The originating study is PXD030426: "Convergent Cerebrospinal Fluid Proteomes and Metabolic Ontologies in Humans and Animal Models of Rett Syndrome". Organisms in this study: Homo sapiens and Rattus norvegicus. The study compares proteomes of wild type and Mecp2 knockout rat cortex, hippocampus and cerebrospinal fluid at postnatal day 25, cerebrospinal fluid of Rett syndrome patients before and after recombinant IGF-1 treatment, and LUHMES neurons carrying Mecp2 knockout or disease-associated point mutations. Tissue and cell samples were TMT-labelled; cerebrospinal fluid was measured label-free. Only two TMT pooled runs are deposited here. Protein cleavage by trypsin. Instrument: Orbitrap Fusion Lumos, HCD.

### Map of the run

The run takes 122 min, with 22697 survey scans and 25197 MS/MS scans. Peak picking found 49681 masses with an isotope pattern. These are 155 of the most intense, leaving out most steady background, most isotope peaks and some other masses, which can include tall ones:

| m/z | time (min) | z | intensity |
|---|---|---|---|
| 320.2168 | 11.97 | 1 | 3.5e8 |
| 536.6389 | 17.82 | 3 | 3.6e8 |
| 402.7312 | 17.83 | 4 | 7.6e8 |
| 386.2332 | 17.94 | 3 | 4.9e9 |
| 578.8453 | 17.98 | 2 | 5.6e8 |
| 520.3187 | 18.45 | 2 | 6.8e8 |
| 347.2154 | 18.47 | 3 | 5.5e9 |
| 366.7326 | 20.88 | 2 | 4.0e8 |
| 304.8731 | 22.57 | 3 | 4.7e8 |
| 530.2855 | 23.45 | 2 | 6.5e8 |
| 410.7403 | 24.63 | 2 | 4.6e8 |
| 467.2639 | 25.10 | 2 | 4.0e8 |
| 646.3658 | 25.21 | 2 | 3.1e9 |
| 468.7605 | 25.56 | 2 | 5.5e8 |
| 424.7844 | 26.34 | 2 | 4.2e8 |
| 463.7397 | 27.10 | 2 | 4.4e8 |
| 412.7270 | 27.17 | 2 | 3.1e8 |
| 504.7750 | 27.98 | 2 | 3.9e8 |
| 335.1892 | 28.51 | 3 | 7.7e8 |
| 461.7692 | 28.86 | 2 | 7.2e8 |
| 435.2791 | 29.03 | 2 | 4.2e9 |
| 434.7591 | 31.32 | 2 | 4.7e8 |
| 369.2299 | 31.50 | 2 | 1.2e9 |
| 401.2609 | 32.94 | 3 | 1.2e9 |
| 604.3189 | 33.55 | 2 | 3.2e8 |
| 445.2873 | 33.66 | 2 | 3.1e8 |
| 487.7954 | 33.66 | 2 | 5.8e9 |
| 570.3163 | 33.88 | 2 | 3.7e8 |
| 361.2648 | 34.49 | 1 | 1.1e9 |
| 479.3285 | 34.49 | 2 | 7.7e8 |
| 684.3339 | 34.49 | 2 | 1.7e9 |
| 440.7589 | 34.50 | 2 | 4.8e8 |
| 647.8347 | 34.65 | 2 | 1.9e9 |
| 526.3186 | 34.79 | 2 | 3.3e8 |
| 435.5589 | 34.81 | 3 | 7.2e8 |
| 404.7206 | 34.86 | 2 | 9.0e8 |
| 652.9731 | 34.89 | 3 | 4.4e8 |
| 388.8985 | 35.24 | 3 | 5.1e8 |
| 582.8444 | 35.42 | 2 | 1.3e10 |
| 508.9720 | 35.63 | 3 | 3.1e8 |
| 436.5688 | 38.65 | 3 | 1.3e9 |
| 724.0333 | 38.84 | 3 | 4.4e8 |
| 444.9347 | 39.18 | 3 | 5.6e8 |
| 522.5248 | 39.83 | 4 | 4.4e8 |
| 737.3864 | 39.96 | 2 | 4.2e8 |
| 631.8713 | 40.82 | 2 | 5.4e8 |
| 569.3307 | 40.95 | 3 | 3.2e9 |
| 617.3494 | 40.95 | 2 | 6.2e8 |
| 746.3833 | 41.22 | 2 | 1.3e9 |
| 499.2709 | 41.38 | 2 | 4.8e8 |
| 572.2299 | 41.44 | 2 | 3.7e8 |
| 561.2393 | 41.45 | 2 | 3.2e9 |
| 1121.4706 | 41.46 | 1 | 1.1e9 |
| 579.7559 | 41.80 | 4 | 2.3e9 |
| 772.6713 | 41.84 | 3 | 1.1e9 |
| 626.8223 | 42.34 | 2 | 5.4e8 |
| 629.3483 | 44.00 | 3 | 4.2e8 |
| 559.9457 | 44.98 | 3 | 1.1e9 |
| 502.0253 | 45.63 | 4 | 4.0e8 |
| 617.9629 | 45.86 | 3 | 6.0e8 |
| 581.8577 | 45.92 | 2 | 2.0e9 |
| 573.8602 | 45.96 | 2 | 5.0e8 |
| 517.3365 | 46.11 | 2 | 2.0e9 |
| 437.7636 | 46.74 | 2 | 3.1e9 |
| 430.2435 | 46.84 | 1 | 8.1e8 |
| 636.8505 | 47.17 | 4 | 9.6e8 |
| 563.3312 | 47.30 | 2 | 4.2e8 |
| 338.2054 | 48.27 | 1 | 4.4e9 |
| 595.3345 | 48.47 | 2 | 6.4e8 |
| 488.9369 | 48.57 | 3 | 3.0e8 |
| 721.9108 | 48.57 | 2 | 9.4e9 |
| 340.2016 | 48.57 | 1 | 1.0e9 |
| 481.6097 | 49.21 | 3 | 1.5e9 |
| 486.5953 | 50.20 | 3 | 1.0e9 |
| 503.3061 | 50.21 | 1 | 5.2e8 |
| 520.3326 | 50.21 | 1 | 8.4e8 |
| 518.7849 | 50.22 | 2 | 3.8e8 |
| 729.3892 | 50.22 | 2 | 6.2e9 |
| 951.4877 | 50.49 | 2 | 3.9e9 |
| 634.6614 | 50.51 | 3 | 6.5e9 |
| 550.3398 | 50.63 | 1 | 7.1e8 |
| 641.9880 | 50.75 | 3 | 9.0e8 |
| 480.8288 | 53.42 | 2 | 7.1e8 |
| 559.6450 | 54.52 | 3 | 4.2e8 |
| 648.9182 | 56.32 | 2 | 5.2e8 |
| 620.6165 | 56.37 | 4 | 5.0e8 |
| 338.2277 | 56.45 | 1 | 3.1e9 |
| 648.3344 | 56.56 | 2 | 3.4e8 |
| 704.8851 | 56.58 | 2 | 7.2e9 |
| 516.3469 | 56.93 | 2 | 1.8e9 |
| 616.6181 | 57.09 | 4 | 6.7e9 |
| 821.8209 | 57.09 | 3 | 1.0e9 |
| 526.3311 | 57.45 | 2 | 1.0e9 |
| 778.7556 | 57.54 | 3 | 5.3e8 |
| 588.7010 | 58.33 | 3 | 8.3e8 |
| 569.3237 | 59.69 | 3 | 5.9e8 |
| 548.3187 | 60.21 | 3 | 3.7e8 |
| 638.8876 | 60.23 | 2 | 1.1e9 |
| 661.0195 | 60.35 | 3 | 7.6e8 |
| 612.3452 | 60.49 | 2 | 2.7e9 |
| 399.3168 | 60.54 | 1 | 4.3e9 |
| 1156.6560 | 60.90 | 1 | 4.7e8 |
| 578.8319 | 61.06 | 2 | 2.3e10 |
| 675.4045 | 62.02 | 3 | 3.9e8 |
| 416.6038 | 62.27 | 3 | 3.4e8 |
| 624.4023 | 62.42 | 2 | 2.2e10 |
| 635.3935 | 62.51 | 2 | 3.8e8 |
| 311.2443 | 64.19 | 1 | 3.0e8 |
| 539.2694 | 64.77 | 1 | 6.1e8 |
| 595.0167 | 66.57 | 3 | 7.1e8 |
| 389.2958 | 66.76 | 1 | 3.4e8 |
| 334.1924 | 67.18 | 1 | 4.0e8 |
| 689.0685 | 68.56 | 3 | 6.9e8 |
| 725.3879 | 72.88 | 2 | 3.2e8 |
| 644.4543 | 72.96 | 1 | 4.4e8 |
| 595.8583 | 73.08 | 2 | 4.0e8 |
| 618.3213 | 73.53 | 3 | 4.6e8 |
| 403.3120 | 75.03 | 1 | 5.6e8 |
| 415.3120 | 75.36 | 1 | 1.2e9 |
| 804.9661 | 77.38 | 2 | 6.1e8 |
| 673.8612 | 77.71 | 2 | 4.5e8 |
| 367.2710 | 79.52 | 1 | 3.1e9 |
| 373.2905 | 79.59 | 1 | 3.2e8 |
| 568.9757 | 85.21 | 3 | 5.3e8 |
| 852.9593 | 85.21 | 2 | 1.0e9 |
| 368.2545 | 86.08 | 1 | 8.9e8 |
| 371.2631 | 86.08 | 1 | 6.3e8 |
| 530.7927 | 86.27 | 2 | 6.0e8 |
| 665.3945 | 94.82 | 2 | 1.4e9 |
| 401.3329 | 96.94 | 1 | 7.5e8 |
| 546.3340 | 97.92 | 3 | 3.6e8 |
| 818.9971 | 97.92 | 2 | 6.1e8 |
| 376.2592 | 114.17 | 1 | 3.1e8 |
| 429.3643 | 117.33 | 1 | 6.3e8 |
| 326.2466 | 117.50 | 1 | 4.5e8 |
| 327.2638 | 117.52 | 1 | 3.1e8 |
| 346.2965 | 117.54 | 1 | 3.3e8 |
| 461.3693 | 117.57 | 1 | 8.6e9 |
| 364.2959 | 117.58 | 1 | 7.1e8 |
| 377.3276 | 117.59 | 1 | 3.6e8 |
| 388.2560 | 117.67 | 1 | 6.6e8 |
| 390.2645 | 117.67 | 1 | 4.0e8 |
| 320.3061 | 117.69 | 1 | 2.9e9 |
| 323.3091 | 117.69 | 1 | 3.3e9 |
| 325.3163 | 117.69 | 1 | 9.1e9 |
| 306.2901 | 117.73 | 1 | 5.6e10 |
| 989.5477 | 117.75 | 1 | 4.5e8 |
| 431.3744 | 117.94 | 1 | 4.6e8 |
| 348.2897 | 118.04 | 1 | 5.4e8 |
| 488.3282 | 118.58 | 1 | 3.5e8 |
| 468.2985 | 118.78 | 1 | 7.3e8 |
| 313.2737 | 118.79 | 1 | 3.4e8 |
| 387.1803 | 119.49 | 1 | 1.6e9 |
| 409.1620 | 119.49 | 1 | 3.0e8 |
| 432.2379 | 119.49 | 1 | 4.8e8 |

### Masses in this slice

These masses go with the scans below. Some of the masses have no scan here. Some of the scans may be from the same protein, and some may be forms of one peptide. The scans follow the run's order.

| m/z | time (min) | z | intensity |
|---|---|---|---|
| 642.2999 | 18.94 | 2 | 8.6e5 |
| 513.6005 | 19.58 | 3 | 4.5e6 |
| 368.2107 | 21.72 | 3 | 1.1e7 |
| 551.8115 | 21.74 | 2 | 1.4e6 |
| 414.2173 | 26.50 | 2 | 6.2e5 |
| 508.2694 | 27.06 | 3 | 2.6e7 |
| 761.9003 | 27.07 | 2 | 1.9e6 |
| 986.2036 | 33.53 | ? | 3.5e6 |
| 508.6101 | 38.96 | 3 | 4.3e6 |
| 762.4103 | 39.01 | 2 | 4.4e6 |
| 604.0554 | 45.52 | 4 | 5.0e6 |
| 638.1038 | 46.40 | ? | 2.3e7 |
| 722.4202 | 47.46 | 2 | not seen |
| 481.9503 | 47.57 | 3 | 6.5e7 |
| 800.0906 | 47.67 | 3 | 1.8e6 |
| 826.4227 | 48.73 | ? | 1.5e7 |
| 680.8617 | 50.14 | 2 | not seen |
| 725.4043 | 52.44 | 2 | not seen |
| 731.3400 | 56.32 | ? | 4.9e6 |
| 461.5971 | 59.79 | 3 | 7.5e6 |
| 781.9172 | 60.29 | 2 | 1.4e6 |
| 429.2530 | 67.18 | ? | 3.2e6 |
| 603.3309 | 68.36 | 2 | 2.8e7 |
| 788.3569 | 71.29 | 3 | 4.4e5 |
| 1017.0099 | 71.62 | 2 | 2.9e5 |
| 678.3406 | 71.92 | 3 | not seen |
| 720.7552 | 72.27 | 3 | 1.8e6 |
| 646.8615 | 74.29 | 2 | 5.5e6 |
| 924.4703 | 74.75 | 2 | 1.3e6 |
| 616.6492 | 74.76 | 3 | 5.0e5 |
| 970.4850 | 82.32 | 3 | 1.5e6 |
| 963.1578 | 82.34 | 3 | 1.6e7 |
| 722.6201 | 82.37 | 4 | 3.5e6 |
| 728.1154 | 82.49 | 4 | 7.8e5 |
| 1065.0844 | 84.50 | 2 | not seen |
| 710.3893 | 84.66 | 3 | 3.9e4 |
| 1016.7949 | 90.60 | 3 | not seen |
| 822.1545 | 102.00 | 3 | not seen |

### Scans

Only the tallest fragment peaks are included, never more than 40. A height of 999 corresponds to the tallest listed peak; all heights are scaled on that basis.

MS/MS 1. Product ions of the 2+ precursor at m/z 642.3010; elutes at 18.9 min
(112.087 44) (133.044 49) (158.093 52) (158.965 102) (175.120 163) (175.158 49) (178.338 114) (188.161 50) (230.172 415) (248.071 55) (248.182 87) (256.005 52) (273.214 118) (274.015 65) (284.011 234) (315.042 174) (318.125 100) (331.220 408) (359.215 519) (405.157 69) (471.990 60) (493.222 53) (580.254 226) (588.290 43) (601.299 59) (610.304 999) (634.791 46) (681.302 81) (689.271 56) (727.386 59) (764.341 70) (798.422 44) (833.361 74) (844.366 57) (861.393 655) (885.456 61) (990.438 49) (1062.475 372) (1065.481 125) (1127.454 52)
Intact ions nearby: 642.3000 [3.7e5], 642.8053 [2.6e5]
Assigned peaks: 175.120 [y1 +R]; 493.222 [y4 +ASC(cam)]; 580.254 [y5 +S]; 681.302 [y6 +T]; 359.215 [b1 +(tmt)-E]; 158.093 [y1-NH3]; 318.125 [y2-NH3]; 405.157 [y3-NH3]; 764.341 [y7-CH4SO]; 861.393 [y8-CH4SO]; 727.386 [b5-CH4SO]; 798.422 [b6-CH4SO]; 885.456 [b7-CH4SO]; 331.220 [a1]; 610.304 [parent-CH4SO²⁺]; 112.087 [R-NH3 immonium]; 133.044 [C(cam) immonium]; 230.172 [intact tag]
Shortlist:
  (tmt)-EPM(ox)TSASC(cam)R 99%

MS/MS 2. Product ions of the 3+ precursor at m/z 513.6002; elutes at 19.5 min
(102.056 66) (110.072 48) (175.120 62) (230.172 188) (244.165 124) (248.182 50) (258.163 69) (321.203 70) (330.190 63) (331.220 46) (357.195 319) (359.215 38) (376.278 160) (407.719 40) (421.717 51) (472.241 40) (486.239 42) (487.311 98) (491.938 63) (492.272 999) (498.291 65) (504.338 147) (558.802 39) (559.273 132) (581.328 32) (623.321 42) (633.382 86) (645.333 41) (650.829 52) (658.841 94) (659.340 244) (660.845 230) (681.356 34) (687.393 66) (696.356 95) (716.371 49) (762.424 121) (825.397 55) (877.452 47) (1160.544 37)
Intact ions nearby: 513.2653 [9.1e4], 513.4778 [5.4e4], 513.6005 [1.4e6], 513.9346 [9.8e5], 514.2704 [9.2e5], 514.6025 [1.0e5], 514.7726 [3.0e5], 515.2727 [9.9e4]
Assigned peaks: 376.278 [y1 +K(tmt)]; 504.338 [y2 +Q]; 633.382 [y3 +E]; 762.424 [y4 +E]; 877.452 [y5 +D]; 359.215 [b1 +(tmt)-E]; 258.163 [b2²⁺ +R]; 487.311 [y2-NH3]; 498.291 [b2-NH3]; 645.333 [b3-NH3]; 331.220 [a1]; 492.272 [parent-CH4SO³⁺]; 102.056 [E immonium]; 230.172 [intact tag]
Shortlist:
  (tmt)-ERM(ox)DEEQK(tmt) 99%

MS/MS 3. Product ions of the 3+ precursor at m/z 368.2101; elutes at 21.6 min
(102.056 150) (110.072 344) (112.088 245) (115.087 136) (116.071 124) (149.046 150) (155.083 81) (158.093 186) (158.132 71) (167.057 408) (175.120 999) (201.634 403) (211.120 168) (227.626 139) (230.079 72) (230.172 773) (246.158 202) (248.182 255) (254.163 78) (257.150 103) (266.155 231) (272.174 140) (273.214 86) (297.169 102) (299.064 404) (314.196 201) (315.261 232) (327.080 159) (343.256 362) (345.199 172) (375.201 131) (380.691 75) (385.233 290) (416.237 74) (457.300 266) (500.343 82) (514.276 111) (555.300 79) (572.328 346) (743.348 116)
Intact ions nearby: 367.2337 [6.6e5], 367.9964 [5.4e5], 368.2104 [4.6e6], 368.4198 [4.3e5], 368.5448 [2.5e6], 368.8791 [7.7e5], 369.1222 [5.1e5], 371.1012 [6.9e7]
Assigned peaks: 175.120 [y1 +R]; 201.634 [y3²⁺ +AR]; 266.155 [y4²⁺ +E]; 380.691 [y6²⁺ +ND]; 343.256 [b1 +(tmt)-L]; 457.300 [b2 +N]; 572.328 [b3 +D]; 158.093 [y1-NH3]; 314.196 [y2-NH3]; 385.233 [y3-NH3]; 514.276 [y4-NH3]; 257.150 [y4-H2O²⁺]; 743.348 [y6-NH3]; 555.300 [b3-NH3]; 315.261 [a1]; 230.079 [int. ND]; 102.056 [E immonium]; 112.088 [R-NH3 immonium]; 230.172 [intact tag]
Shortlist:
  (tmt)-LNDEARR 98%

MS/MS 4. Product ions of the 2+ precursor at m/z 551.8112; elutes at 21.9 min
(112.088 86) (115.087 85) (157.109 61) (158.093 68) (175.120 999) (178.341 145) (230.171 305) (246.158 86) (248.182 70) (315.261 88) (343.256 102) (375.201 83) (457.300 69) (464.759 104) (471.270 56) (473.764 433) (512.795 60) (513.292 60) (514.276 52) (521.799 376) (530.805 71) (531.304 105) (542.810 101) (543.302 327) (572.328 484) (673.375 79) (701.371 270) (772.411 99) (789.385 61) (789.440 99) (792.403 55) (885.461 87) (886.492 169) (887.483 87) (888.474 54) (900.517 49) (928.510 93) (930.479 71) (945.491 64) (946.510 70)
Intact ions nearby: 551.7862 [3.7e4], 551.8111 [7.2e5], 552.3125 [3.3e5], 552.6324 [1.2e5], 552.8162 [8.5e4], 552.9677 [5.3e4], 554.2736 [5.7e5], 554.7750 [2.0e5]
Same neutral mass as scan 3, in a different charge state and at about the same time. Shared peaks include that scan's b1, b2, b3 and y1.
Assigned peaks: 175.120 [y1 +R]; 531.304 [y4 +EAR]; 343.256 [b1 +(tmt)-L]; 457.300 [b2 +N]; 572.328 [b3 +D]; 701.371 [b4 +E]; 772.411 [b5 +A]; 928.510 [b6 +R]; 464.759 [b6²⁺]; 157.109 [y1-H2O]; 158.093 [y1-NH3]; 513.292 [y4-H2O]; 514.276 [y4-NH3]; 315.261 [a1]; 673.375 [a4]; 900.517 [a6]; 542.810 [parent-H2O²⁺]; 543.302 [parent-NH3²⁺]; 112.088 [R-NH3 immonium]; 230.171 [intact tag]
Shortlist:
  (tmt)-LNDEARR 98%

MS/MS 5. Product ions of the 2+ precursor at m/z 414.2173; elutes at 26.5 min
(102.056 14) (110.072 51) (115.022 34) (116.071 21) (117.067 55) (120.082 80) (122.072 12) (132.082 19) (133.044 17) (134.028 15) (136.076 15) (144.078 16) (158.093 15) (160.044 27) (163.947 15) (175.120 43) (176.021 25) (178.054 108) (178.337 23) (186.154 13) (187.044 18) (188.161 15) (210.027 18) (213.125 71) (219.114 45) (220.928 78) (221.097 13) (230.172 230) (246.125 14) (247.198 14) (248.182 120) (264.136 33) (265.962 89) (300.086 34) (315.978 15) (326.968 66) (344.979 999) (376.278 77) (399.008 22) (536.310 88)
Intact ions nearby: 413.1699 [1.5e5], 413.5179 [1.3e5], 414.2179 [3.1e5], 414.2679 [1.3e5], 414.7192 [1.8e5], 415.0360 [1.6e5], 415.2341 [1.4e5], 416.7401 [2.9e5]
Assigned peaks: no assignments
Shortlist: not identified

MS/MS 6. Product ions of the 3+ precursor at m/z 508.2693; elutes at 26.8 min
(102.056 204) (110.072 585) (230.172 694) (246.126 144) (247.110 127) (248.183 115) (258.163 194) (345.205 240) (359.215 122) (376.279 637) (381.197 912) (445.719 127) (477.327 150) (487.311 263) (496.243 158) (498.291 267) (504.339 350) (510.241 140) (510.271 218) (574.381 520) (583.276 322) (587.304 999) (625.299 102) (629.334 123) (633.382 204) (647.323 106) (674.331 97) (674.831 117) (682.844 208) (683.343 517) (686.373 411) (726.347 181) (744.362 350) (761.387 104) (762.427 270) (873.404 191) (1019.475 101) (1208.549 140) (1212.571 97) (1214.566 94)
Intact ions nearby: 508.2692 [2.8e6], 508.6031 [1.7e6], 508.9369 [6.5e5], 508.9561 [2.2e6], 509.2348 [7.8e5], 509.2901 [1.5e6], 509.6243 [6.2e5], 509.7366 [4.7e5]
Against scan 2, the neutral mass is about 15.99 Da lighter. Shared peaks include that scan's b1, b2²⁺, y1, y2, y3 and y4.
Assigned peaks: 376.279 [y1 +K(tmt)]; 504.339 [y2 +Q]; 633.382 [y3 +E]; 762.427 [y4 +E]; 359.215 [b1 +(tmt)-E]; 258.163 [b2²⁺ +R]; 761.387 [b4 +MD]; 381.197 [b4²⁺]; 445.719 [b5²⁺ +E]; 1019.475 [b6 +E]; 510.241 [b6²⁺]; 487.311 [y2-NH3]; 496.243 [y6-NH3²⁺]; 498.291 [b2-NH3]; 629.334 [b3-NH3]; 744.362 [b4-NH3]; 873.404 [b5-NH3]; 102.056 [E immonium]; 230.172 [intact tag]
Shortlist:
  (tmt)-ERMDEEQK(tmt) 99%

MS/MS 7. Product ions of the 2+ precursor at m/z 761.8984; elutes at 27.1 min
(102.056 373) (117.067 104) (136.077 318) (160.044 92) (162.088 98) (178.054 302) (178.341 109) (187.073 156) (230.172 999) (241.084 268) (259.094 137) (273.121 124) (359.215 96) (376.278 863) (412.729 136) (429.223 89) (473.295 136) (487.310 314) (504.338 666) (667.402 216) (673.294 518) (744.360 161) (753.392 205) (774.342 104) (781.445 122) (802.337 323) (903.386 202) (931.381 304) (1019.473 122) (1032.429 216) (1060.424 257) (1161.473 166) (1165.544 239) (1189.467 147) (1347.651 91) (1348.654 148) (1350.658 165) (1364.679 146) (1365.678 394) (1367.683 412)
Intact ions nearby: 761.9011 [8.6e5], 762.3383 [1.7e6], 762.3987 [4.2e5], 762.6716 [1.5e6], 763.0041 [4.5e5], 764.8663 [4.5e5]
Same neutral mass as scan 6, at another charge and at about the same time. Recurring here: scan 6's b1, b6, y1 and y2.
Assigned peaks: 376.278 [y1 +K(tmt)]; 504.338 [y2 +Q]; 359.215 [b1 +(tmt)-E]; 1019.473 [b6]; 744.360 [b4-NH3]; 487.310 [a2]; 753.392 [parent-NH3²⁺]; 102.056 [E immonium]; 230.172 [intact tag]
Shortlist:
  (tmt)-ERMDEEQK(tmt) 90%

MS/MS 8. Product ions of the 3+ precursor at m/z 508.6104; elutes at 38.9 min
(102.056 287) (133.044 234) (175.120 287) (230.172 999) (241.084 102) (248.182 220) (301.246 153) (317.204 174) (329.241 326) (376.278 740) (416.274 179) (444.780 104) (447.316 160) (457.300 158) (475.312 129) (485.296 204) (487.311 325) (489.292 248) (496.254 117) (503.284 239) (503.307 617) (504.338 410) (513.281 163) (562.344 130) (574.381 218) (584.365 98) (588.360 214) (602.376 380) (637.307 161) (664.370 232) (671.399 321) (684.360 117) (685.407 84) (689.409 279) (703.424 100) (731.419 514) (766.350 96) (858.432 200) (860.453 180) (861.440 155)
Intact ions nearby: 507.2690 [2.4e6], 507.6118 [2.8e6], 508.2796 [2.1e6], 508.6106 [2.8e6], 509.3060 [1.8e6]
Assigned peaks: 376.278 [y1 +K(tmt)]; 504.338 [y2 +Q]; 664.370 [y3 +C(cam)]; 329.241 [b1 +(tmt)-V]; 416.274 [b2 +S]; 503.307 [b3 +S]; 602.376 [b4 +V]; 731.419 [b5 +E]; 487.311 [y2-NH3]; 485.296 [b3-H2O]; 584.365 [b4-H2O]; 301.246 [a1]; 475.312 [a3]; 574.381 [a4]; 703.424 [a5]; 102.056 [E immonium]; 133.044 [C(cam) immonium]; 230.172 [intact tag]
Shortlist:
  (tmt)-VSSVEEC(cam)QK(tmt) 99%

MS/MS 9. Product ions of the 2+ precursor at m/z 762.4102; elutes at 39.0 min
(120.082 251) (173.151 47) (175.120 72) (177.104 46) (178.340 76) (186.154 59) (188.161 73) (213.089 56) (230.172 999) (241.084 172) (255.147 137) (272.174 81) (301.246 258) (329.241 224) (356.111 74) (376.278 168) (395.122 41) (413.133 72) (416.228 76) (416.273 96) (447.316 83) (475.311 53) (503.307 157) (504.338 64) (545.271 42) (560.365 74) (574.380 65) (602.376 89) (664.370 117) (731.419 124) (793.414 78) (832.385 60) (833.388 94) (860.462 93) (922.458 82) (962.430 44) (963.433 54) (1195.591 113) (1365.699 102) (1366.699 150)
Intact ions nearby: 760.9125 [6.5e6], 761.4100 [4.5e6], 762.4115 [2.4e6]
The same neutral mass as scan 8, at another charge and at about the same time. The peaks in common include that scan's b1, b2, b3, b4, b5, y1, y2 and y3.
Assigned peaks: 376.278 [y1 +K(tmt)]; 504.338 [y2 +Q]; 664.370 [y3 +C(cam)]; 793.414 [y4 +E]; 922.458 [y5 +E]; 1195.591 [y8 +SSV]; 329.241 [b1 +(tmt)-V]; 416.273 [b2 +S]; 503.307 [b3 +S]; 602.376 [b4 +V]; 731.419 [b5 +E]; 860.462 [b6 +E]; 301.246 [a1]; 475.311 [a3]; 574.380 [a4]; 230.172 [intact tag]
Shortlist:
  (tmt)-VSSVEEC(cam)QK(tmt) 99%

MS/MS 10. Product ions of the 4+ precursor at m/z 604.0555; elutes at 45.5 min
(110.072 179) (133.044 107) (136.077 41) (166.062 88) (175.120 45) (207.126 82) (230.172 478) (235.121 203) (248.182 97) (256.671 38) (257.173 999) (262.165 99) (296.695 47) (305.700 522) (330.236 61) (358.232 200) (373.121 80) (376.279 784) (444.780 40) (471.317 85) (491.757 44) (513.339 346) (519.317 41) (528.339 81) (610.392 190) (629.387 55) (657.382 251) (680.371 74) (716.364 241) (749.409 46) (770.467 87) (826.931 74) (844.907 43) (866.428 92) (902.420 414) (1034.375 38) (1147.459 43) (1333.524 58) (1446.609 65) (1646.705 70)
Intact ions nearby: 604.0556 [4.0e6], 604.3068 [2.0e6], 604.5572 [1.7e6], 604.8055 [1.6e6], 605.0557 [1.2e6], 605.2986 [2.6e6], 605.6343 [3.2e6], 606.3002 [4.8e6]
Assigned peaks: 376.279 [y1 +K(tmt)]; 513.339 [y2 +H]; 257.173 [y2²⁺]; 610.392 [y3 +P]; 305.700 [y3²⁺]; 491.757 [y6²⁺ +PC(cam)D]; 358.232 [b1 +(tmt)-Q]; 471.317 [b2 +L]; 528.339 [b3 +G]; 657.382 [b4 +E]; 770.467 [b5 +L]; 716.364 [b10²⁺]; 844.907 [b12²⁺ +PC(cam)]; 902.420 [b13²⁺ +D]; 330.236 [a1]; 629.387 [a4]; 207.126 [int. PH-CO]; 235.121 [int. PH]; 373.121 [int. DPC(cam)]; 110.072 [H immonium]; 133.044 [C(cam) immonium]; 230.172 [intact tag]
Shortlist:
  (tmt)-QLGELC(cam)TERDPC(cam)DPHK(tmt) 99%

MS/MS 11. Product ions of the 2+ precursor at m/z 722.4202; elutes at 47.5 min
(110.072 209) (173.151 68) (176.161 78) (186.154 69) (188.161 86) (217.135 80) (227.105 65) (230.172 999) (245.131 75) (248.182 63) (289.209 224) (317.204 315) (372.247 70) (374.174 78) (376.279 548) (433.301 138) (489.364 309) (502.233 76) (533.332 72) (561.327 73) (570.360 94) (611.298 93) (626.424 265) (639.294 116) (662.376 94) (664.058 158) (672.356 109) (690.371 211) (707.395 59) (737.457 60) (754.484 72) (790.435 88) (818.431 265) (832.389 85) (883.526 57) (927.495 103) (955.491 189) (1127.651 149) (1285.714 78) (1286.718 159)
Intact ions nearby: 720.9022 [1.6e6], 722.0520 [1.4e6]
Assigned peaks: 376.279 [y1 +K(tmt)]; 489.364 [y2 +I]; 626.424 [y3 +H]; 754.484 [y4 +Q]; 883.526 [y5 +E]; 1127.651 [y7 +PF]; 317.204 [b1 +(tmt)-S]; 561.327 [b3 +PF]; 690.371 [b4 +E]; 818.431 [b5 +Q]; 955.491 [b6 +H]; 737.457 [y4-NH3]; 672.356 [b4-H2O]; 289.209 [a1]; 533.332 [a3]; 662.376 [a4]; 790.435 [a5]; 927.495 [a6]; 217.135 [int. PF-CO]; 245.131 [int. PF]; 374.174 [int. PFE]; 502.233 [int. PFEQ]; 639.294 [int. PFEQH]; 110.072 [H immonium]; 230.172 [intact tag]
Shortlist:
  (tmt)-SPFEQHIK(tmt) 99%

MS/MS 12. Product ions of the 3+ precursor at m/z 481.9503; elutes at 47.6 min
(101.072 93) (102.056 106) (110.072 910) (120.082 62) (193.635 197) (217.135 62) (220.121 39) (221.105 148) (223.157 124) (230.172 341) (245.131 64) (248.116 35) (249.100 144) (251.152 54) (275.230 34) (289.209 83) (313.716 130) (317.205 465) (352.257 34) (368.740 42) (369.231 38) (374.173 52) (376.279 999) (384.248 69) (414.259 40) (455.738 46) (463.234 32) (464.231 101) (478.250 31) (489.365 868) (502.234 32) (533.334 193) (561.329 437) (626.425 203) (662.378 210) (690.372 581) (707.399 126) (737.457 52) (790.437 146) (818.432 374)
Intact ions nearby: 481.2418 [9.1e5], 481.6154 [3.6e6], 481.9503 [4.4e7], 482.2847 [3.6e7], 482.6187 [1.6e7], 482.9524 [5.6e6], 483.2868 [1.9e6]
Same neutral mass as scan 11, in a different charge state and at about the same time. Shared peaks include scan 11's b1, b3, b4, b5, y1, y2 and y3.
Assigned peaks: 376.279 [y1 +K(tmt)]; 489.365 [y2 +I]; 626.425 [y3 +H]; 313.716 [y3²⁺]; 317.205 [b1 +(tmt)-S]; 414.259 [b2 +P]; 561.329 [b3 +F]; 690.372 [b4 +E]; 818.432 [b5 +Q]; 478.250 [b6²⁺ +H]; 737.457 [y4-NH3]; 369.231 [y4-NH3²⁺]; 289.209 [a1]; 533.334 [a3]; 662.378 [a4]; 790.437 [a5]; 217.135 [int. PF-CO]; 223.157 [int. HI-CO]; 245.131 [int. PF]; 251.152 [int. HI]; 374.173 [int. PFE]; 502.234 [int. PFEQ]; 101.072 [Q immonium]; 102.056 [E immonium]; 110.072 [H immonium]; 120.082 [F immonium]; 230.172 [intact tag]
Shortlist:
  (tmt)-SPFEQHIK(tmt) 99%

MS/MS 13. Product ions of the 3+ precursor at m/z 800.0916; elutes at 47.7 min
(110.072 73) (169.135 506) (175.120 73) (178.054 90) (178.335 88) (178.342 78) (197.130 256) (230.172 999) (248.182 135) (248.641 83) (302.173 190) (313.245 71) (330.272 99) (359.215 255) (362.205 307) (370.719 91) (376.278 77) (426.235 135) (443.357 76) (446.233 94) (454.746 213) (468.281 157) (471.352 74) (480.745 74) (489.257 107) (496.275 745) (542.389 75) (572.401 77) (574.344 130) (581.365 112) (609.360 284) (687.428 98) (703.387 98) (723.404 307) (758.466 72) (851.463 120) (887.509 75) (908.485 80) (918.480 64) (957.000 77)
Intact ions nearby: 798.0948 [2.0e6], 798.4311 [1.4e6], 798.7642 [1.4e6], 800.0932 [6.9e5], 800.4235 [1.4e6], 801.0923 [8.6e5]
Assigned peaks: 302.173 [y3 +PVS]; 359.215 [b1 +(tmt)-E]; 496.275 [b2 +H]; 248.641 [b2²⁺]; 609.360 [b3 +L]; 723.404 [b4 +N]; 362.205 [b4²⁺]; 851.463 [b5 +Q]; 426.235 [b5²⁺]; 908.485 [b6 +G]; 454.746 [b6²⁺]; 957.000 [b13²⁺]; 446.233 [b6-NH3²⁺]; 489.257 [b7-H2O²⁺]; 468.281 [a2]; 581.365 [a3]; 169.135 [int. PV-CO]; 197.130 [int. PV]; 443.357 [int. K(tmt)L-CO]; 471.352 [int. K(tmt)L]; 542.389 [int. K(tmt)LA]; 574.344 [int. TDK(tmt)]; 687.428 [int. TDK(tmt)L]; 703.387 [int. ETDK(tmt)]; 110.072 [H immonium]; 230.172 [intact tag]
Shortlist:
  (tmt)-EHLNQGSSQETDK(tmt)LAPVS 90%

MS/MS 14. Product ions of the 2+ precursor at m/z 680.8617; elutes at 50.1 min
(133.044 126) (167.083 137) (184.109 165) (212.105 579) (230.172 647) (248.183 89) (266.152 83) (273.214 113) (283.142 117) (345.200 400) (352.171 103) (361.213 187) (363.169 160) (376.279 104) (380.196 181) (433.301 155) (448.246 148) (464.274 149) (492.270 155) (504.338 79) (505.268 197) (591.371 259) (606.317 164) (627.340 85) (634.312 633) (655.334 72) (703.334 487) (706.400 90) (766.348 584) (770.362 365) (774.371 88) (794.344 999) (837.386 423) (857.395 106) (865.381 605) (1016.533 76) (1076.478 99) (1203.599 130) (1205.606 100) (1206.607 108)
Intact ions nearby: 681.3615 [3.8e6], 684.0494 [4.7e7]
Assigned peaks: 376.279 [y1 +K(tmt)]; 433.301 [y2 +G]; 504.338 [y3 +A]; 591.371 [y4 +S]; 706.400 [y5 +D]; 1016.533 [y7 +FY]; 345.200 [b1 +(tmt)-D]; 492.270 [b2 +F]; 655.334 [b3 +Y]; 770.362 [b4 +D]; 857.395 [b5 +S]; 464.274 [a2]; 627.340 [a3]; 230.172 [intact tag]
Shortlist:
  (tmt)-DFYDSAGK(tmt) 99%

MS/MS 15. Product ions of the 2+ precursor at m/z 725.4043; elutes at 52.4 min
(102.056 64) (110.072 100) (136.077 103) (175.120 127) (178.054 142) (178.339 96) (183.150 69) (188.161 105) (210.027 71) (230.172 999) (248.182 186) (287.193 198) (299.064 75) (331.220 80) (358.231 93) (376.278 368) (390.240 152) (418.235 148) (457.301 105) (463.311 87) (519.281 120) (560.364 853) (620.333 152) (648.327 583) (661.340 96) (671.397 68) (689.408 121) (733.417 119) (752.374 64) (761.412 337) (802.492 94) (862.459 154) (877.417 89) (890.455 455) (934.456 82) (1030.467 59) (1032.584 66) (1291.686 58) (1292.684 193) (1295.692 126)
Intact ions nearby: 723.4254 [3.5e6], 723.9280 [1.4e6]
Assigned peaks: 376.278 [y1 +K(tmt)]; 463.311 [y2 +S]; 560.364 [y3 +P]; 689.408 [y4 +E]; 802.492 [y5 +L]; 1032.584 [y7 +TE]; 287.193 [b1 +(tmt)-G]; 418.235 [b2 +M]; 519.281 [b3 +T]; 648.327 [b4 +E]; 761.412 [b5 +L]; 890.455 [b6 +E]; 671.397 [y4-H2O]; 390.240 [a2]; 620.333 [a4]; 733.417 [a5]; 862.459 [a6]; 102.056 [E immonium]; 230.172 [intact tag]
Shortlist:
  (tmt)-GMTELEPSK(tmt) 99%

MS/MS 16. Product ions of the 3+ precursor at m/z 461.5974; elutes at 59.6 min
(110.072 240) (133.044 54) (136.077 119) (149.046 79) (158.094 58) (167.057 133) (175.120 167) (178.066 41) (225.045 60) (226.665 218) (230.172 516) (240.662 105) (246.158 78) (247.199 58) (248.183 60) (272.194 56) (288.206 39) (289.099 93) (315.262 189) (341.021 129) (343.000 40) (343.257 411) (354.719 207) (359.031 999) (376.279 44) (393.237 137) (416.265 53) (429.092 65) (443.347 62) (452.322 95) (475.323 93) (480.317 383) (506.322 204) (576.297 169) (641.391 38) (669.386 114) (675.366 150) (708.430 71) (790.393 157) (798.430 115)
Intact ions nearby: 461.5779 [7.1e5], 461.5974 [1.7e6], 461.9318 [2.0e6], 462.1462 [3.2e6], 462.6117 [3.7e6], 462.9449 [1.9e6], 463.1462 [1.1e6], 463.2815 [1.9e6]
Assigned peaks: 175.120 [y1 +R]; 288.206 [y2 +L]; 416.265 [y3 +Q]; 576.297 [y4 +C(cam)]; 675.366 [y5 +V]; 790.393 [y6 +D]; 343.257 [b1 +(tmt)-I]; 480.317 [b2 +H]; 240.662 [b2²⁺]; 708.430 [b4 +LD]; 354.719 [b4²⁺]; 158.094 [y1-NH3]; 315.262 [a1]; 452.322 [a2]; 289.099 [int. C(cam)Q]; 110.072 [H immonium]; 133.044 [C(cam) immonium]; 230.172 [intact tag]
Shortlist:
  (tmt)-IHLDVC(cam)QLR 99%

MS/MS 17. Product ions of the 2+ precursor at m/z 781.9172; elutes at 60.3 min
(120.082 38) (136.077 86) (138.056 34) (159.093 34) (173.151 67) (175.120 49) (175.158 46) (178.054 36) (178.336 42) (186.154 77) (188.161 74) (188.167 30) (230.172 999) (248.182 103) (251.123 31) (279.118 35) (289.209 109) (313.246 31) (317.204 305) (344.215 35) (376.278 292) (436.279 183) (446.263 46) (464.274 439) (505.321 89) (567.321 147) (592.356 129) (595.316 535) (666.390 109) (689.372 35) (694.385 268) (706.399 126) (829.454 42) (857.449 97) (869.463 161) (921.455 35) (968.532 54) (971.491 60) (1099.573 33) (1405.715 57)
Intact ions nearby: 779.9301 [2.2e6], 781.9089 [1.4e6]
Assigned peaks: 376.278 [y1 +K(tmt)]; 505.321 [y2 +E]; 592.356 [y3 +S]; 706.399 [y4 +N]; 869.463 [y5 +Y]; 968.532 [y6 +V]; 1099.573 [y7 +M]; 317.204 [b1 +(tmt)-S]; 464.274 [b2 +F]; 595.316 [b3 +M]; 694.385 [b4 +V]; 857.449 [b5 +Y]; 971.491 [b6 +N]; 689.372 [y4-NH3]; 446.263 [b2-H2O]; 289.209 [a1]; 436.279 [a2]; 567.321 [a3]; 666.390 [a4]; 829.454 [a5]; 251.123 [int. FM-CO]; 279.118 [int. FM]; 120.082 [F immonium]; 136.077 [Y immonium]; 230.172 [intact tag]
Shortlist:
  (tmt)-SFMVYNSEK(tmt) 99%

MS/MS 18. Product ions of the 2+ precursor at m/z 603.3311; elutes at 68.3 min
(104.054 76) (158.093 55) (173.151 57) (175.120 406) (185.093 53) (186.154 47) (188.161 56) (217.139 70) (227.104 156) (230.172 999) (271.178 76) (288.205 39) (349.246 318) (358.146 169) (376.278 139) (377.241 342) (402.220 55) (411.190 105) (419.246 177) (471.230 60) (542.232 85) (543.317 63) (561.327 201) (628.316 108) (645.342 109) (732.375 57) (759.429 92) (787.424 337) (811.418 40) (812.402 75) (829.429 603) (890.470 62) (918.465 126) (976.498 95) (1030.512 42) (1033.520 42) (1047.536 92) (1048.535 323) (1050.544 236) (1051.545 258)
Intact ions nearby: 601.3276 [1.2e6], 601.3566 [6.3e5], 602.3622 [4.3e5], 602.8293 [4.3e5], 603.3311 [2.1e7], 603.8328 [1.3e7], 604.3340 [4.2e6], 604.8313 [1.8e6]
Assigned peaks: 175.120 [y1 +R]; 288.205 [y2 +I]; 419.246 [y3 +M]; 645.342 [y5 +PE]; 732.375 [y6 +S]; 829.429 [y7 +P]; 377.241 [b1 +(tmt)-F]; 561.327 [b3 +PS]; 787.424 [b5 +PE]; 918.465 [b6 +M]; 158.093 [y1-NH3]; 271.178 [y2-NH3]; 402.220 [y3-NH3]; 628.316 [y5-NH3]; 811.418 [y7-H2O]; 812.402 [y7-NH3]; 543.317 [b3-H2O]; 349.246 [a1]; 759.429 [a5]; 890.470 [a6]; 185.093 [int. PS]; 227.104 [int. PE]; 358.146 [int. PEM]; 411.190 [int. PSPE]; 471.230 [int. PEMI]; 542.232 [int. PSPEM]; 104.054 [M immonium]; 230.172 [intact tag]
Shortlist:
  (tmt)-FPSPEMIR 99%

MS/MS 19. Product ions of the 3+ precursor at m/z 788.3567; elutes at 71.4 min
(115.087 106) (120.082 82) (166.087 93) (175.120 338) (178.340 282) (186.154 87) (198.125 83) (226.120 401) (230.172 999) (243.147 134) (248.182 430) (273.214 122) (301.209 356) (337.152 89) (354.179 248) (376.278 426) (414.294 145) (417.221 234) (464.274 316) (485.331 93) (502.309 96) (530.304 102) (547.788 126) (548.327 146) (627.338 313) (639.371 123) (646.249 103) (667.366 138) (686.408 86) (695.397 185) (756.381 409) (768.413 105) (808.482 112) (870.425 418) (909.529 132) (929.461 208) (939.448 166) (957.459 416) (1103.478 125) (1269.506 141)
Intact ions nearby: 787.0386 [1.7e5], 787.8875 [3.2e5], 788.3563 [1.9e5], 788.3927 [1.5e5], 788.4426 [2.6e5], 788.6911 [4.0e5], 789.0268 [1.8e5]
Assigned peaks: 175.120 [y1 +R]; 1269.506 [y11]; 301.209 [b1 +(tmt)-A]; 414.294 [b2 +L]; 485.331 [b3 +A]; 686.408 [b6 +SGG]; 273.214 [a1]; 230.172 [intact tag]
Shortlist:
  (tmt)-ALASGGSALDAVESGC(cam)AMC(cam)ER with a sodium ion in place of a proton (+21.982 Da) (unlocalised) 40%

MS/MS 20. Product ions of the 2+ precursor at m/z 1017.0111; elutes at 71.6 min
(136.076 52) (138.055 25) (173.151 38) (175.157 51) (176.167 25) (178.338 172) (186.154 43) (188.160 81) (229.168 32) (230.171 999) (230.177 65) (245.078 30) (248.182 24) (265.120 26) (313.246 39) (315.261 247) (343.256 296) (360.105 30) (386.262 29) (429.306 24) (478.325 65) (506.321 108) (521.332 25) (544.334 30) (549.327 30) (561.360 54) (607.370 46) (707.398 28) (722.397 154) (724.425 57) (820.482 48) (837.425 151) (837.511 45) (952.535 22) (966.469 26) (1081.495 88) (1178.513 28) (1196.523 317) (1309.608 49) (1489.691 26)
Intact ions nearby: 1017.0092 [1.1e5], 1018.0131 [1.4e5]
Assigned peaks: 561.360 [y3 +K(tmt)AN]; 724.425 [y4 +Y]; 837.511 [y5 +I]; 952.535 [y6 +D]; 343.256 [b1 +(tmt)-L]; 506.321 [b2 +Y]; 607.370 [b3 +T]; 722.397 [b4 +D]; 837.425 [b5 +D]; 966.469 [b6 +E]; 1081.495 [b7 +D]; 1196.523 [b8 +D]; 1309.608 [b9 +I]; 544.334 [y3-NH3]; 707.398 [y4-NH3]; 820.482 [y5-NH3]; 1178.513 [b8-H2O]; 315.261 [a1]; 478.325 [a2]; 245.078 [int. DE]; 265.120 [int. YT]; 360.105 [int. DDE]; 429.306 [int. K(tmt)A]; 521.332 [int. YK(tmt)]; 136.076 [Y immonium]; 230.171 [intact tag]
Shortlist:
  (tmt)-LYTDDEDDIYK(tmt)AN 99%

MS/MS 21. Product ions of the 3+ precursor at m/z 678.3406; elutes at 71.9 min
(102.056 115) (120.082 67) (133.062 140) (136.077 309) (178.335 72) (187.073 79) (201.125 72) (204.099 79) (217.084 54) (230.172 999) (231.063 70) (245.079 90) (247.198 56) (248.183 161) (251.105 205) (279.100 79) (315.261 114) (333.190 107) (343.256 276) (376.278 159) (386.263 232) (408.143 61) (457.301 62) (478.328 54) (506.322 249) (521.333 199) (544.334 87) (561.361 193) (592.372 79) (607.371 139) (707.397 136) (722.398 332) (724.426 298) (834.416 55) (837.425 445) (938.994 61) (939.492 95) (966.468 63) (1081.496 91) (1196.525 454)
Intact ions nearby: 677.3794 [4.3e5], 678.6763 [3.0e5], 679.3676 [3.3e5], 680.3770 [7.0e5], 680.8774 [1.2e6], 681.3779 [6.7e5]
The same neutral mass as scan 20, in a different charge state and at about the same time. Shared peaks include scan 20's b3, b4, b5, b6, b7, b8, y3 and y4.
Assigned peaks: 133.062 [y1 +N]; 204.099 [y2 +A]; 561.361 [y3 +K(tmt)]; 724.426 [y4 +Y]; 343.256 [b1 +(tmt)-L]; 506.322 [b2 +Y]; 607.371 [b3 +T]; 722.398 [b4 +D]; 837.425 [b5 +D]; 966.468 [b6 +E]; 1081.496 [b7 +D]; 1196.525 [b8 +D]; 187.073 [y2-NH3]; 544.334 [y3-NH3]; 707.397 [y4-NH3]; 315.261 [a1]; 478.328 [a2]; 217.084 [int. TD]; 231.063 [int. DD]; 245.079 [int. DE]; 521.333 [int. YK(tmt)]; 592.372 [int. YK(tmt)A]; 102.056 [E immonium]; 136.077 [Y immonium]; 230.172 [intact tag]
Shortlist:
  (tmt)-LYTDDEDDIYK(tmt)AN 99%

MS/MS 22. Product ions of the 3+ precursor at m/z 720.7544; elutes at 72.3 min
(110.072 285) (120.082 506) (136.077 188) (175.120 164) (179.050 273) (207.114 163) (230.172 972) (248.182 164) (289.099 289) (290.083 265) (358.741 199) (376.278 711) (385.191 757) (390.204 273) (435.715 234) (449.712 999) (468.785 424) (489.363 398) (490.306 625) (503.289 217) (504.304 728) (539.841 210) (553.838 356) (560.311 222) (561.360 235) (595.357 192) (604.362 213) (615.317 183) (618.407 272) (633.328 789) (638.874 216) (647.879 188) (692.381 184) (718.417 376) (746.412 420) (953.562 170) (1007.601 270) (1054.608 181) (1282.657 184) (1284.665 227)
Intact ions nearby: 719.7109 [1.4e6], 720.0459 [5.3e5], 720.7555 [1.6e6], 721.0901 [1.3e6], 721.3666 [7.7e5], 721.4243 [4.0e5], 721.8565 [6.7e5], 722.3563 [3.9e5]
Assigned peaks: 376.278 [y1 +K(tmt)]; 489.363 [y2 +L]; 618.407 [y3 +E]; 953.562 [y6 +SFT]; 1054.608 [y7 +T]; 358.741 [b2²⁺ +(tmt)-K(tmt)E]; 468.785 [b4²⁺ +YG]; 1007.601 [b5 +A]; 504.304 [b5²⁺]; 553.838 [b6²⁺ +V]; 604.362 [b7²⁺ +T]; 647.879 [b8²⁺ +S]; 595.357 [b7-H2O²⁺]; 638.874 [b8-H2O²⁺]; 120.082 [F immonium]; 136.077 [Y immonium]; 230.172 [intact tag]
Shortlist:
  (tmt)-K(tmt)EYGAVTSFTELK(tmt) 99%

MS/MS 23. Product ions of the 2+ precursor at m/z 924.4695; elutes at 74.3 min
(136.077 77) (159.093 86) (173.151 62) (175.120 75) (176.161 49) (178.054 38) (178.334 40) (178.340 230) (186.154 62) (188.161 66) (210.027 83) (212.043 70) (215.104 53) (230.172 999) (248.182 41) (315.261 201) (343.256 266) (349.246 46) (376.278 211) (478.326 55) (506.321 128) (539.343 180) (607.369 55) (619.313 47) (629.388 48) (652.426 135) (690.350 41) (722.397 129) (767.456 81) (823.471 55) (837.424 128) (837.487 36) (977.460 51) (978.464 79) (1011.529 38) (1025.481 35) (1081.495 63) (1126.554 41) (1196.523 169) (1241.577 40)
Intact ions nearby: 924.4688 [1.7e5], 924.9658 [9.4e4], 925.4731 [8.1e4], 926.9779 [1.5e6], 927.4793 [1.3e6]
Against scan 21, this peptide measures about 185.08 Da lighter. Shared peaks include that scan's b1, b2, b3, b4, b5, b7 and b8. Moved by the same mass: that scan's y3 to 376.278 (y1 here), y4 to 539.343 (y2 here).
Assigned peaks: 376.278 [y1 +K(tmt)]; 539.343 [y2 +Y]; 652.426 [y3 +I]; 767.456 [y4 +D]; 1011.529 [y6 +ED]; 1126.554 [y7 +D]; 1241.577 [y8 +D]; 343.256 [b1 +(tmt)-L]; 506.321 [b2 +Y]; 607.369 [b3 +T]; 722.397 [b4 +D]; 837.424 [b5 +D]; 1081.495 [b7 +ED]; 1196.523 [b8 +D]; 315.261 [a1]; 478.326 [a2]; 136.077 [Y immonium]; 230.172 [intact tag]
Shortlist:
  (tmt)-LYTDDEDDIYK(tmt) 99%

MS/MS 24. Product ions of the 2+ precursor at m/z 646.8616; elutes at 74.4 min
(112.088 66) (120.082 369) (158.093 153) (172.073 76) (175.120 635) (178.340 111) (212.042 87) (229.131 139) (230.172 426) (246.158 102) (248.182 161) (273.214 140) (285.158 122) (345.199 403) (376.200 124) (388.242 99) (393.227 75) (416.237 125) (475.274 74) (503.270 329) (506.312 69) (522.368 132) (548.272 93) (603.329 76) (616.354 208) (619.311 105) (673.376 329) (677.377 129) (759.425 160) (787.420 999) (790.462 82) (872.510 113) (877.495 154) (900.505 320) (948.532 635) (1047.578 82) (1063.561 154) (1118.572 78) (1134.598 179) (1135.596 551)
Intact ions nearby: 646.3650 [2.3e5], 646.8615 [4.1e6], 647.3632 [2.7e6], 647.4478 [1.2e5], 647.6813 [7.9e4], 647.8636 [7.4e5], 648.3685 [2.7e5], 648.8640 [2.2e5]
Assigned peaks: 175.120 [y1 +R]; 246.158 [y2 +A]; 393.227 [y3 +F]; 506.312 [y4 +L]; 677.377 [y6 +GN]; 790.462 [y7 +L]; 877.495 [y8 +S]; 948.532 [y9 +A]; 345.199 [b1 +(tmt)-D]; 416.237 [b2 +A]; 503.270 [b3 +S]; 616.354 [b4 +L]; 673.376 [b5 +G]; 787.420 [b6 +N]; 900.505 [b7 +L]; 1047.578 [b8 +F]; 158.093 [y1-NH3]; 229.131 [y2-NH3]; 376.200 [y3-NH3]; 603.329 [y5-NH3]; 388.242 [a2]; 475.274 [a3]; 759.425 [a6]; 872.510 [a7]; 172.073 [int. GN]; 285.158 [int. LGN]; 112.088 [R-NH3 immonium]; 120.082 [F immonium]; 230.172 [intact tag]
Shortlist:
  (tmt)-DASLGNLFAR 99%

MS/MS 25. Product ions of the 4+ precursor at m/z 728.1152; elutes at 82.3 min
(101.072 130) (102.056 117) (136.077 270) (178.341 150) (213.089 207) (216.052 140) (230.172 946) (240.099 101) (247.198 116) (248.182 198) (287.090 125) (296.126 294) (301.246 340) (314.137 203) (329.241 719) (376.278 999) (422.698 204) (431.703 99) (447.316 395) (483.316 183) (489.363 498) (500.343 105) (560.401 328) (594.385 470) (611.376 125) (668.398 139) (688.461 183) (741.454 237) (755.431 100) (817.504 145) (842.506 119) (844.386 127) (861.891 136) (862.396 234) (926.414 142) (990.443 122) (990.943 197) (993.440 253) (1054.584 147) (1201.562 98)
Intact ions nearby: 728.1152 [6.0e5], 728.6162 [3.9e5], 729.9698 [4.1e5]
Assigned peaks: 376.278 [y1 +K(tmt)]; 489.363 [y2 +I]; 560.401 [y3 +A]; 688.461 [y4 +Q]; 817.504 [y5 +E]; 329.241 [b1 +(tmt)-V]; 483.316 [b3 +PG]; 611.376 [b4 +Q]; 668.398 [b5 +G]; 755.431 [b6 +S]; 1201.562 [b10]; 301.246 [a1]; 101.072 [Q immonium]; 102.056 [E immonium]; 230.172 [intact tag]
Shortlist:
  (tmt)-VPGQGSSEDDLQEEEQIEQAIK(tmt) with a sodium ion in place of a proton (+21.982 Da); the site is not settled 90%

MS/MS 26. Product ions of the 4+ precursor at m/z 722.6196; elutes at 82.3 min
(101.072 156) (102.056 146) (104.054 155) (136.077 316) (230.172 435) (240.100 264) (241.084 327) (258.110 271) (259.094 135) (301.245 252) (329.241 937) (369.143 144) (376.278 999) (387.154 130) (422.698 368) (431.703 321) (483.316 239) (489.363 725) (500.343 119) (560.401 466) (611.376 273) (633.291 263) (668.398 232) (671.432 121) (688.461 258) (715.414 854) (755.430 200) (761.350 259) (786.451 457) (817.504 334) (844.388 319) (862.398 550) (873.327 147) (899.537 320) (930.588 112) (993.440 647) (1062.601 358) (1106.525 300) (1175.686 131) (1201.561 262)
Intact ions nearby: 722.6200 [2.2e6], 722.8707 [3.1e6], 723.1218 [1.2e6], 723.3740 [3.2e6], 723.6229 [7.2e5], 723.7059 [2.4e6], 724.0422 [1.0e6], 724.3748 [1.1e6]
Compared with scan 25, this peptide measures about 21.98 Da lighter. The peaks in common include that scan's b5, b6, b10, y1, y2, y3, y4 and y5.
Assigned peaks: 376.278 [y1 +K(tmt)]; 489.363 [y2 +I]; 560.401 [y3 +A]; 688.461 [y4 +Q]; 817.504 [y5 +E]; 930.588 [y6 +I]; 329.241 [b1 +(tmt)-V]; 483.316 [b3 +PG]; 611.376 [b4 +Q]; 668.398 [b5 +G]; 755.430 [b6 +S]; 1201.561 [b10]; 671.432 [y4-NH3]; 301.245 [a1]; 240.100 [int. QE-H2O]; 241.084 [int. EE-H2O]; 258.110 [int. QE]; 259.094 [int. EE]; 369.143 [int. QEE-H2O]; 387.154 [int. QEE]; 101.072 [Q immonium]; 102.056 [E immonium]; 230.172 [intact tag]
Shortlist:
  (tmt)-VPGQGSSEDDLQEEEQIEQAIK(tmt) 99%
Probably mixed in: (tmt)-GC(cam)GEQTMIYLAPTLAASR (3+, m/z 723.37): 633.291 [b4]; 715.414 [y7]; 761.350 [b5]; 786.451 [y8]; 862.398 [b6]; 899.537 [y9]; 993.440 [b7]; 1062.601 [y10]; 1106.525 [b8]; 1175.686 [y11]

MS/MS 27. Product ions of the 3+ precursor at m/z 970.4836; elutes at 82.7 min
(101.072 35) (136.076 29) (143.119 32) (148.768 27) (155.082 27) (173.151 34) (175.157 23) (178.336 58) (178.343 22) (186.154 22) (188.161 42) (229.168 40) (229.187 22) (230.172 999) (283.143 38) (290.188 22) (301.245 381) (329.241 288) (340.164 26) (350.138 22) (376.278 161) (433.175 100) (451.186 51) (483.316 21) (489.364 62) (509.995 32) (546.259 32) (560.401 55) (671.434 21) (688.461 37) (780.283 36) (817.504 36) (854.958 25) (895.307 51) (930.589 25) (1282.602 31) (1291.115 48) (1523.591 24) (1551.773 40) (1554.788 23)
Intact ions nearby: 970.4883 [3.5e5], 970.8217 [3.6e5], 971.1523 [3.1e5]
Assigned peaks: 376.278 [y1 +K(tmt)]; 489.364 [y2 +I]; 560.401 [y3 +A]; 688.461 [y4 +Q]; 817.504 [y5 +E]; 930.589 [y6 +I]; 854.958 [y12²⁺]; 1291.115 [y21²⁺]; 329.241 [b1 +(tmt)-V]; 483.316 [b3 +PG]; 671.434 [y4-NH3]; 1282.602 [y21-NH3²⁺]; 301.245 [a1]; 283.143 [int. PGQ]; 340.164 [int. PGQG]; 101.072 [Q immonium]; 230.172 [intact tag]
Shortlist:
  (tmt)-VPGQGSSEDDLQEEEQIEQAIK(tmt) plus a sodium ion in place of a proton (+21.982 Da), site not determined 40%

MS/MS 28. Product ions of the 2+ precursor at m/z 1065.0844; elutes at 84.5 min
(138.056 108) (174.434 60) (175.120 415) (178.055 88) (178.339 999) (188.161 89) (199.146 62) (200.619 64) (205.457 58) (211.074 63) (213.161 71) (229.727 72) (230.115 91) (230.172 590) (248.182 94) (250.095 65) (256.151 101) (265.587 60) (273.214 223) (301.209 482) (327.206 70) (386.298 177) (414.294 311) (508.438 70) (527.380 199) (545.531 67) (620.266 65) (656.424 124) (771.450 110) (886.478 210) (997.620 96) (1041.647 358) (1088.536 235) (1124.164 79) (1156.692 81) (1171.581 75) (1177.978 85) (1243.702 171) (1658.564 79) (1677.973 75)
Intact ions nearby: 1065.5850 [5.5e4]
Assigned peaks: 175.120 [y1 +R]; 1041.647 [y9]; 1243.702 [y11 +SD]; 301.209 [b1 +(tmt)-A]; 414.294 [b2 +L]; 527.380 [b3 +L]; 656.424 [b4 +E]; 771.450 [b5 +D]; 886.478 [b6 +D]; 1088.536 [b8 +SD]; 1171.581 [b9-H2O]; 273.214 [a1]; 386.298 [a2]; 199.146 [int. VV]; 213.161 [int. VL]; 230.115 [int. TQ]; 327.206 [int. QVV]; 230.172 [intact tag]
Shortlist:
  (tmt)-ALLEDDSDTQQVVVLVR 99%

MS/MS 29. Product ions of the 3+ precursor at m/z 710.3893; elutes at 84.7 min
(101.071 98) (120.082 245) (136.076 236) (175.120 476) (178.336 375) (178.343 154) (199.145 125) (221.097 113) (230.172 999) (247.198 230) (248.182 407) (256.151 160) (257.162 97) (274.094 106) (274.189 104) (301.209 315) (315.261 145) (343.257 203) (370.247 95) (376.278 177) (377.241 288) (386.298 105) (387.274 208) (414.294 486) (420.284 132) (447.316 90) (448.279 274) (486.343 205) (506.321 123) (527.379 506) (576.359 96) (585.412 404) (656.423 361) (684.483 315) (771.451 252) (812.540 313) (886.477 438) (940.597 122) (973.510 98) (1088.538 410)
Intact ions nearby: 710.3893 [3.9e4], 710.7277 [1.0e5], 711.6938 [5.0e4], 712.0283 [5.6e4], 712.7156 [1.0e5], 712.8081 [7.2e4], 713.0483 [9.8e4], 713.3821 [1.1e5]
Same neutral mass as scan 28, at another charge and at about the same time. The peaks in common include scan 28's b1, b2, b3, b4, b5, b6, b8 and y1.
Assigned peaks: 175.120 [y1 +R]; 274.189 [y2 +V]; 387.274 [y3 +L]; 486.343 [y4 +V]; 585.412 [y5 +V]; 684.483 [y6 +V]; 812.540 [y7 +Q]; 940.597 [y8 +Q]; 301.209 [b1 +(tmt)-A]; 414.294 [b2 +L]; 527.379 [b3 +L]; 656.423 [b4 +E]; 771.451 [b5 +D]; 886.477 [b6 +D]; 973.510 [b7 +S]; 1088.538 [b8 +D]; 257.162 [y2-NH3]; 370.247 [y3-NH3]; 386.298 [a2]; 199.145 [int. VV]; 101.071 [Q immonium]; 230.172 [intact tag]
Shortlist:
  (tmt)-ALLEDDSDTQQVVVLVR 90%

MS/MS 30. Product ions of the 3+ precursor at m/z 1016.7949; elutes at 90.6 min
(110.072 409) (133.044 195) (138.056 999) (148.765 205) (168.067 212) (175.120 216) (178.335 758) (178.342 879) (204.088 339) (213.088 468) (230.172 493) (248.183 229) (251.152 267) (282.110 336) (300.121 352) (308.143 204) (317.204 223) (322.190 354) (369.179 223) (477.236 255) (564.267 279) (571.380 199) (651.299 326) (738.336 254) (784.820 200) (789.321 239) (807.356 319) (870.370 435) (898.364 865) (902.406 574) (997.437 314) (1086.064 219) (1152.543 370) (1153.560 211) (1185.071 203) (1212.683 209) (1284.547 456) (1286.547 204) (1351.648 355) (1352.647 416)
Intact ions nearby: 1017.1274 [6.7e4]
Assigned peaks: 175.120 [y1 +R]; 322.190 [y2 +F]; 789.321 [y5 +FC(cam)C(cam)]; 902.406 [y6 +I]; 1152.543 [y8 +HL]; 1351.648 [y11 +GAA]; 317.204 [b1 +(tmt)-S]; 477.236 [b2 +C(cam)]; 564.267 [b3 +S]; 651.299 [b4 +S]; 738.336 [b5 +S]; 898.364 [b6 +C(cam)]; 997.437 [b7 +V]; 1284.547 [b10 +ATD]; 870.370 [a6]; 282.110 [int. PDS-H2O]; 300.121 [int. PDS]; 110.072 [H immonium]; 133.044 [C(cam) immonium]; 230.172 [intact tag]; 1352.647 [y11 iso1]
Shortlist:
  (tmt)-SC(cam)SSSC(cam)VATDPDSIGAAHLIFC(cam)C(cam)FR picked at isotope +1 99%

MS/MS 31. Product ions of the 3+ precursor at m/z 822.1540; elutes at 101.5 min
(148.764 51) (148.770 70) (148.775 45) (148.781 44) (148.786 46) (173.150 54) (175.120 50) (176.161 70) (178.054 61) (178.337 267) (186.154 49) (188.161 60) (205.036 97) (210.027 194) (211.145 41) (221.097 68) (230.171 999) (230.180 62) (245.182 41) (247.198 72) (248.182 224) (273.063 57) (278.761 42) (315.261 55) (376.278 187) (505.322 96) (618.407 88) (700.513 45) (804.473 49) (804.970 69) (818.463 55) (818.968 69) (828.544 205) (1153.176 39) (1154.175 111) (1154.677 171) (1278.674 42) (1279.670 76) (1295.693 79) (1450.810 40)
Assigned peaks: no assignments
Shortlist: not identified

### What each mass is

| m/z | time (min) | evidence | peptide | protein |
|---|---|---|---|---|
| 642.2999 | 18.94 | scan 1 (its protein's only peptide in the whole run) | (tmt)-EPM(ox)TSASC(cam)R | SLURP1 (rests on one peptide) |
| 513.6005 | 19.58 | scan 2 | (tmt)-ERM(ox)DEEQK(tmt) | SCG2 |
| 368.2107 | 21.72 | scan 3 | (tmt)-LNDEARR | FAM3C |
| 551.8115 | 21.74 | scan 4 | (tmt)-LNDEARR | FAM3C |
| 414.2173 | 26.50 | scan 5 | unassigned | - |
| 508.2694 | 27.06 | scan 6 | (tmt)-ERMDEEQK(tmt) | SCG2 |
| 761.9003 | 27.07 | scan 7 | (tmt)-ERMDEEQK(tmt) | SCG2 |
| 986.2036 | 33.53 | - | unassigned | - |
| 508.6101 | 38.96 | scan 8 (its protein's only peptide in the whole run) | (tmt)-VSSVEEC(cam)QK(tmt) | KLKB1 (rests on one peptide) |
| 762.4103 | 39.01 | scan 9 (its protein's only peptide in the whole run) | (tmt)-VSSVEEC(cam)QK(tmt) | KLKB1 (rests on one peptide) |
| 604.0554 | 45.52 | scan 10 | (tmt)-QLGELC(cam)TERDPC(cam)DPHK(tmt) | CCN2 |
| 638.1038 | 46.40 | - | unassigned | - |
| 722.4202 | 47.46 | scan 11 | (tmt)-SPFEQHIK(tmt) | FAM3C |
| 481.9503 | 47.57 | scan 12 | (tmt)-SPFEQHIK(tmt) | FAM3C |
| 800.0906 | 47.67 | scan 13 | (tmt)-EHLNQGSSQETDK(tmt)LAPVS | SCG2 |
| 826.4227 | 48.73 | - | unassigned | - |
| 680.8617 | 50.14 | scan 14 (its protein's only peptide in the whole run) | (tmt)-DFYDSAGK(tmt) | PRCP (rests on one peptide) |
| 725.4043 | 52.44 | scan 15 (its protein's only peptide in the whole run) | (tmt)-GMTELEPSK(tmt) | SLC39A10 (rests on one peptide) |
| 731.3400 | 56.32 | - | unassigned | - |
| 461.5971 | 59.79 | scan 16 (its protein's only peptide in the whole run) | (tmt)-IHLDVC(cam)QLR | B3GALNT1 (rests on one peptide) |
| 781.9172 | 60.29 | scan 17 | (tmt)-SFMVYNSEK(tmt) | AGA |
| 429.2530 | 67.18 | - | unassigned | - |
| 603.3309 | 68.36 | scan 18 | (tmt)-FPSPEMIR | SCG2 |
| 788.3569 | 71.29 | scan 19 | (tmt)-ALASGGSALDAVESGC(cam)AMC(cam)ER with a sodium ion in place of a proton (+21.982 Da); the site is not settled (only a guess) | AGA, if the peptide is right |
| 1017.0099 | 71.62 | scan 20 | (tmt)-LYTDDEDDIYK(tmt)AN | SCG2 |
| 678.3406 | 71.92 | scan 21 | (tmt)-LYTDDEDDIYK(tmt)AN | SCG2 |
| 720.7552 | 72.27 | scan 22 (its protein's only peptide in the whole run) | (tmt)-K(tmt)EYGAVTSFTELK(tmt) | TGFBR3 (rests on one peptide) |
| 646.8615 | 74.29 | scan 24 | (tmt)-DASLGNLFAR | FAM3C |
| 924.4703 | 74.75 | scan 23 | (tmt)-LYTDDEDDIYK(tmt) | SCG2 |
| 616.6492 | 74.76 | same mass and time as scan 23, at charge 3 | (tmt)-LYTDDEDDIYK(tmt) | SCG2 |
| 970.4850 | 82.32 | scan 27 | (tmt)-VPGQGSSEDDLQEEEQIEQAIK(tmt), carrying a sodium ion in place of a proton (+21.982 Da) at an undetermined site (only a guess) | SCG2, if the peptide is right |
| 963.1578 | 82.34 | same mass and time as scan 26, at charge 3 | (tmt)-VPGQGSSEDDLQEEEQIEQAIK(tmt) | SCG2 |
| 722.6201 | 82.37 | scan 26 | (tmt)-VPGQGSSEDDLQEEEQIEQAIK(tmt) | SCG2 |
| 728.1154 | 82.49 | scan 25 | (tmt)-VPGQGSSEDDLQEEEQIEQAIK(tmt) and a sodium ion in place of a proton (+21.982 Da), position not fixed by the fragments | SCG2 |
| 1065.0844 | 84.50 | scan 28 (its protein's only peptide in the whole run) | (tmt)-ALLEDDSDTQQVVVLVR | PCDHGC5 (rests on one peptide) |
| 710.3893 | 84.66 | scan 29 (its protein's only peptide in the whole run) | (tmt)-ALLEDDSDTQQVVVLVR | PCDHGC5 (rests on one peptide) |
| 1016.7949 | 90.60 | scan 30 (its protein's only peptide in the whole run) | (tmt)-SC(cam)SSSC(cam)VATDPDSIGAAHLIFC(cam)C(cam)FR picked at isotope +1 | SLURP1 (rests on one peptide) |
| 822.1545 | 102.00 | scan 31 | unassigned | - |

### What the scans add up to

- Scans 1 and 30: 2 peptides of Secreted Ly-6/uPAR-related protein 1 (SLURP1, P55000, Homo sapiens). These scans cover residues 30-38 and 72-96 of its 103 residues.
- Scans 2, 6, 7, 13, 18, 20, 21, 23, 25 and 26: 6 peptides of Secretogranin-2 (SCG2, P13521, Homo sapiens). These scans cover residues 50-57, 217-237 and 527-566 of its 617 residues. Scan 27 may belong here too.
- Scans 3, 4, 11, 12 and 24: 3 peptides of Protein FAM3C (FAM3C, Q92520, Homo sapiens). These scans cover residues 32-41, 157-163 and 194-201 of its 227 residues.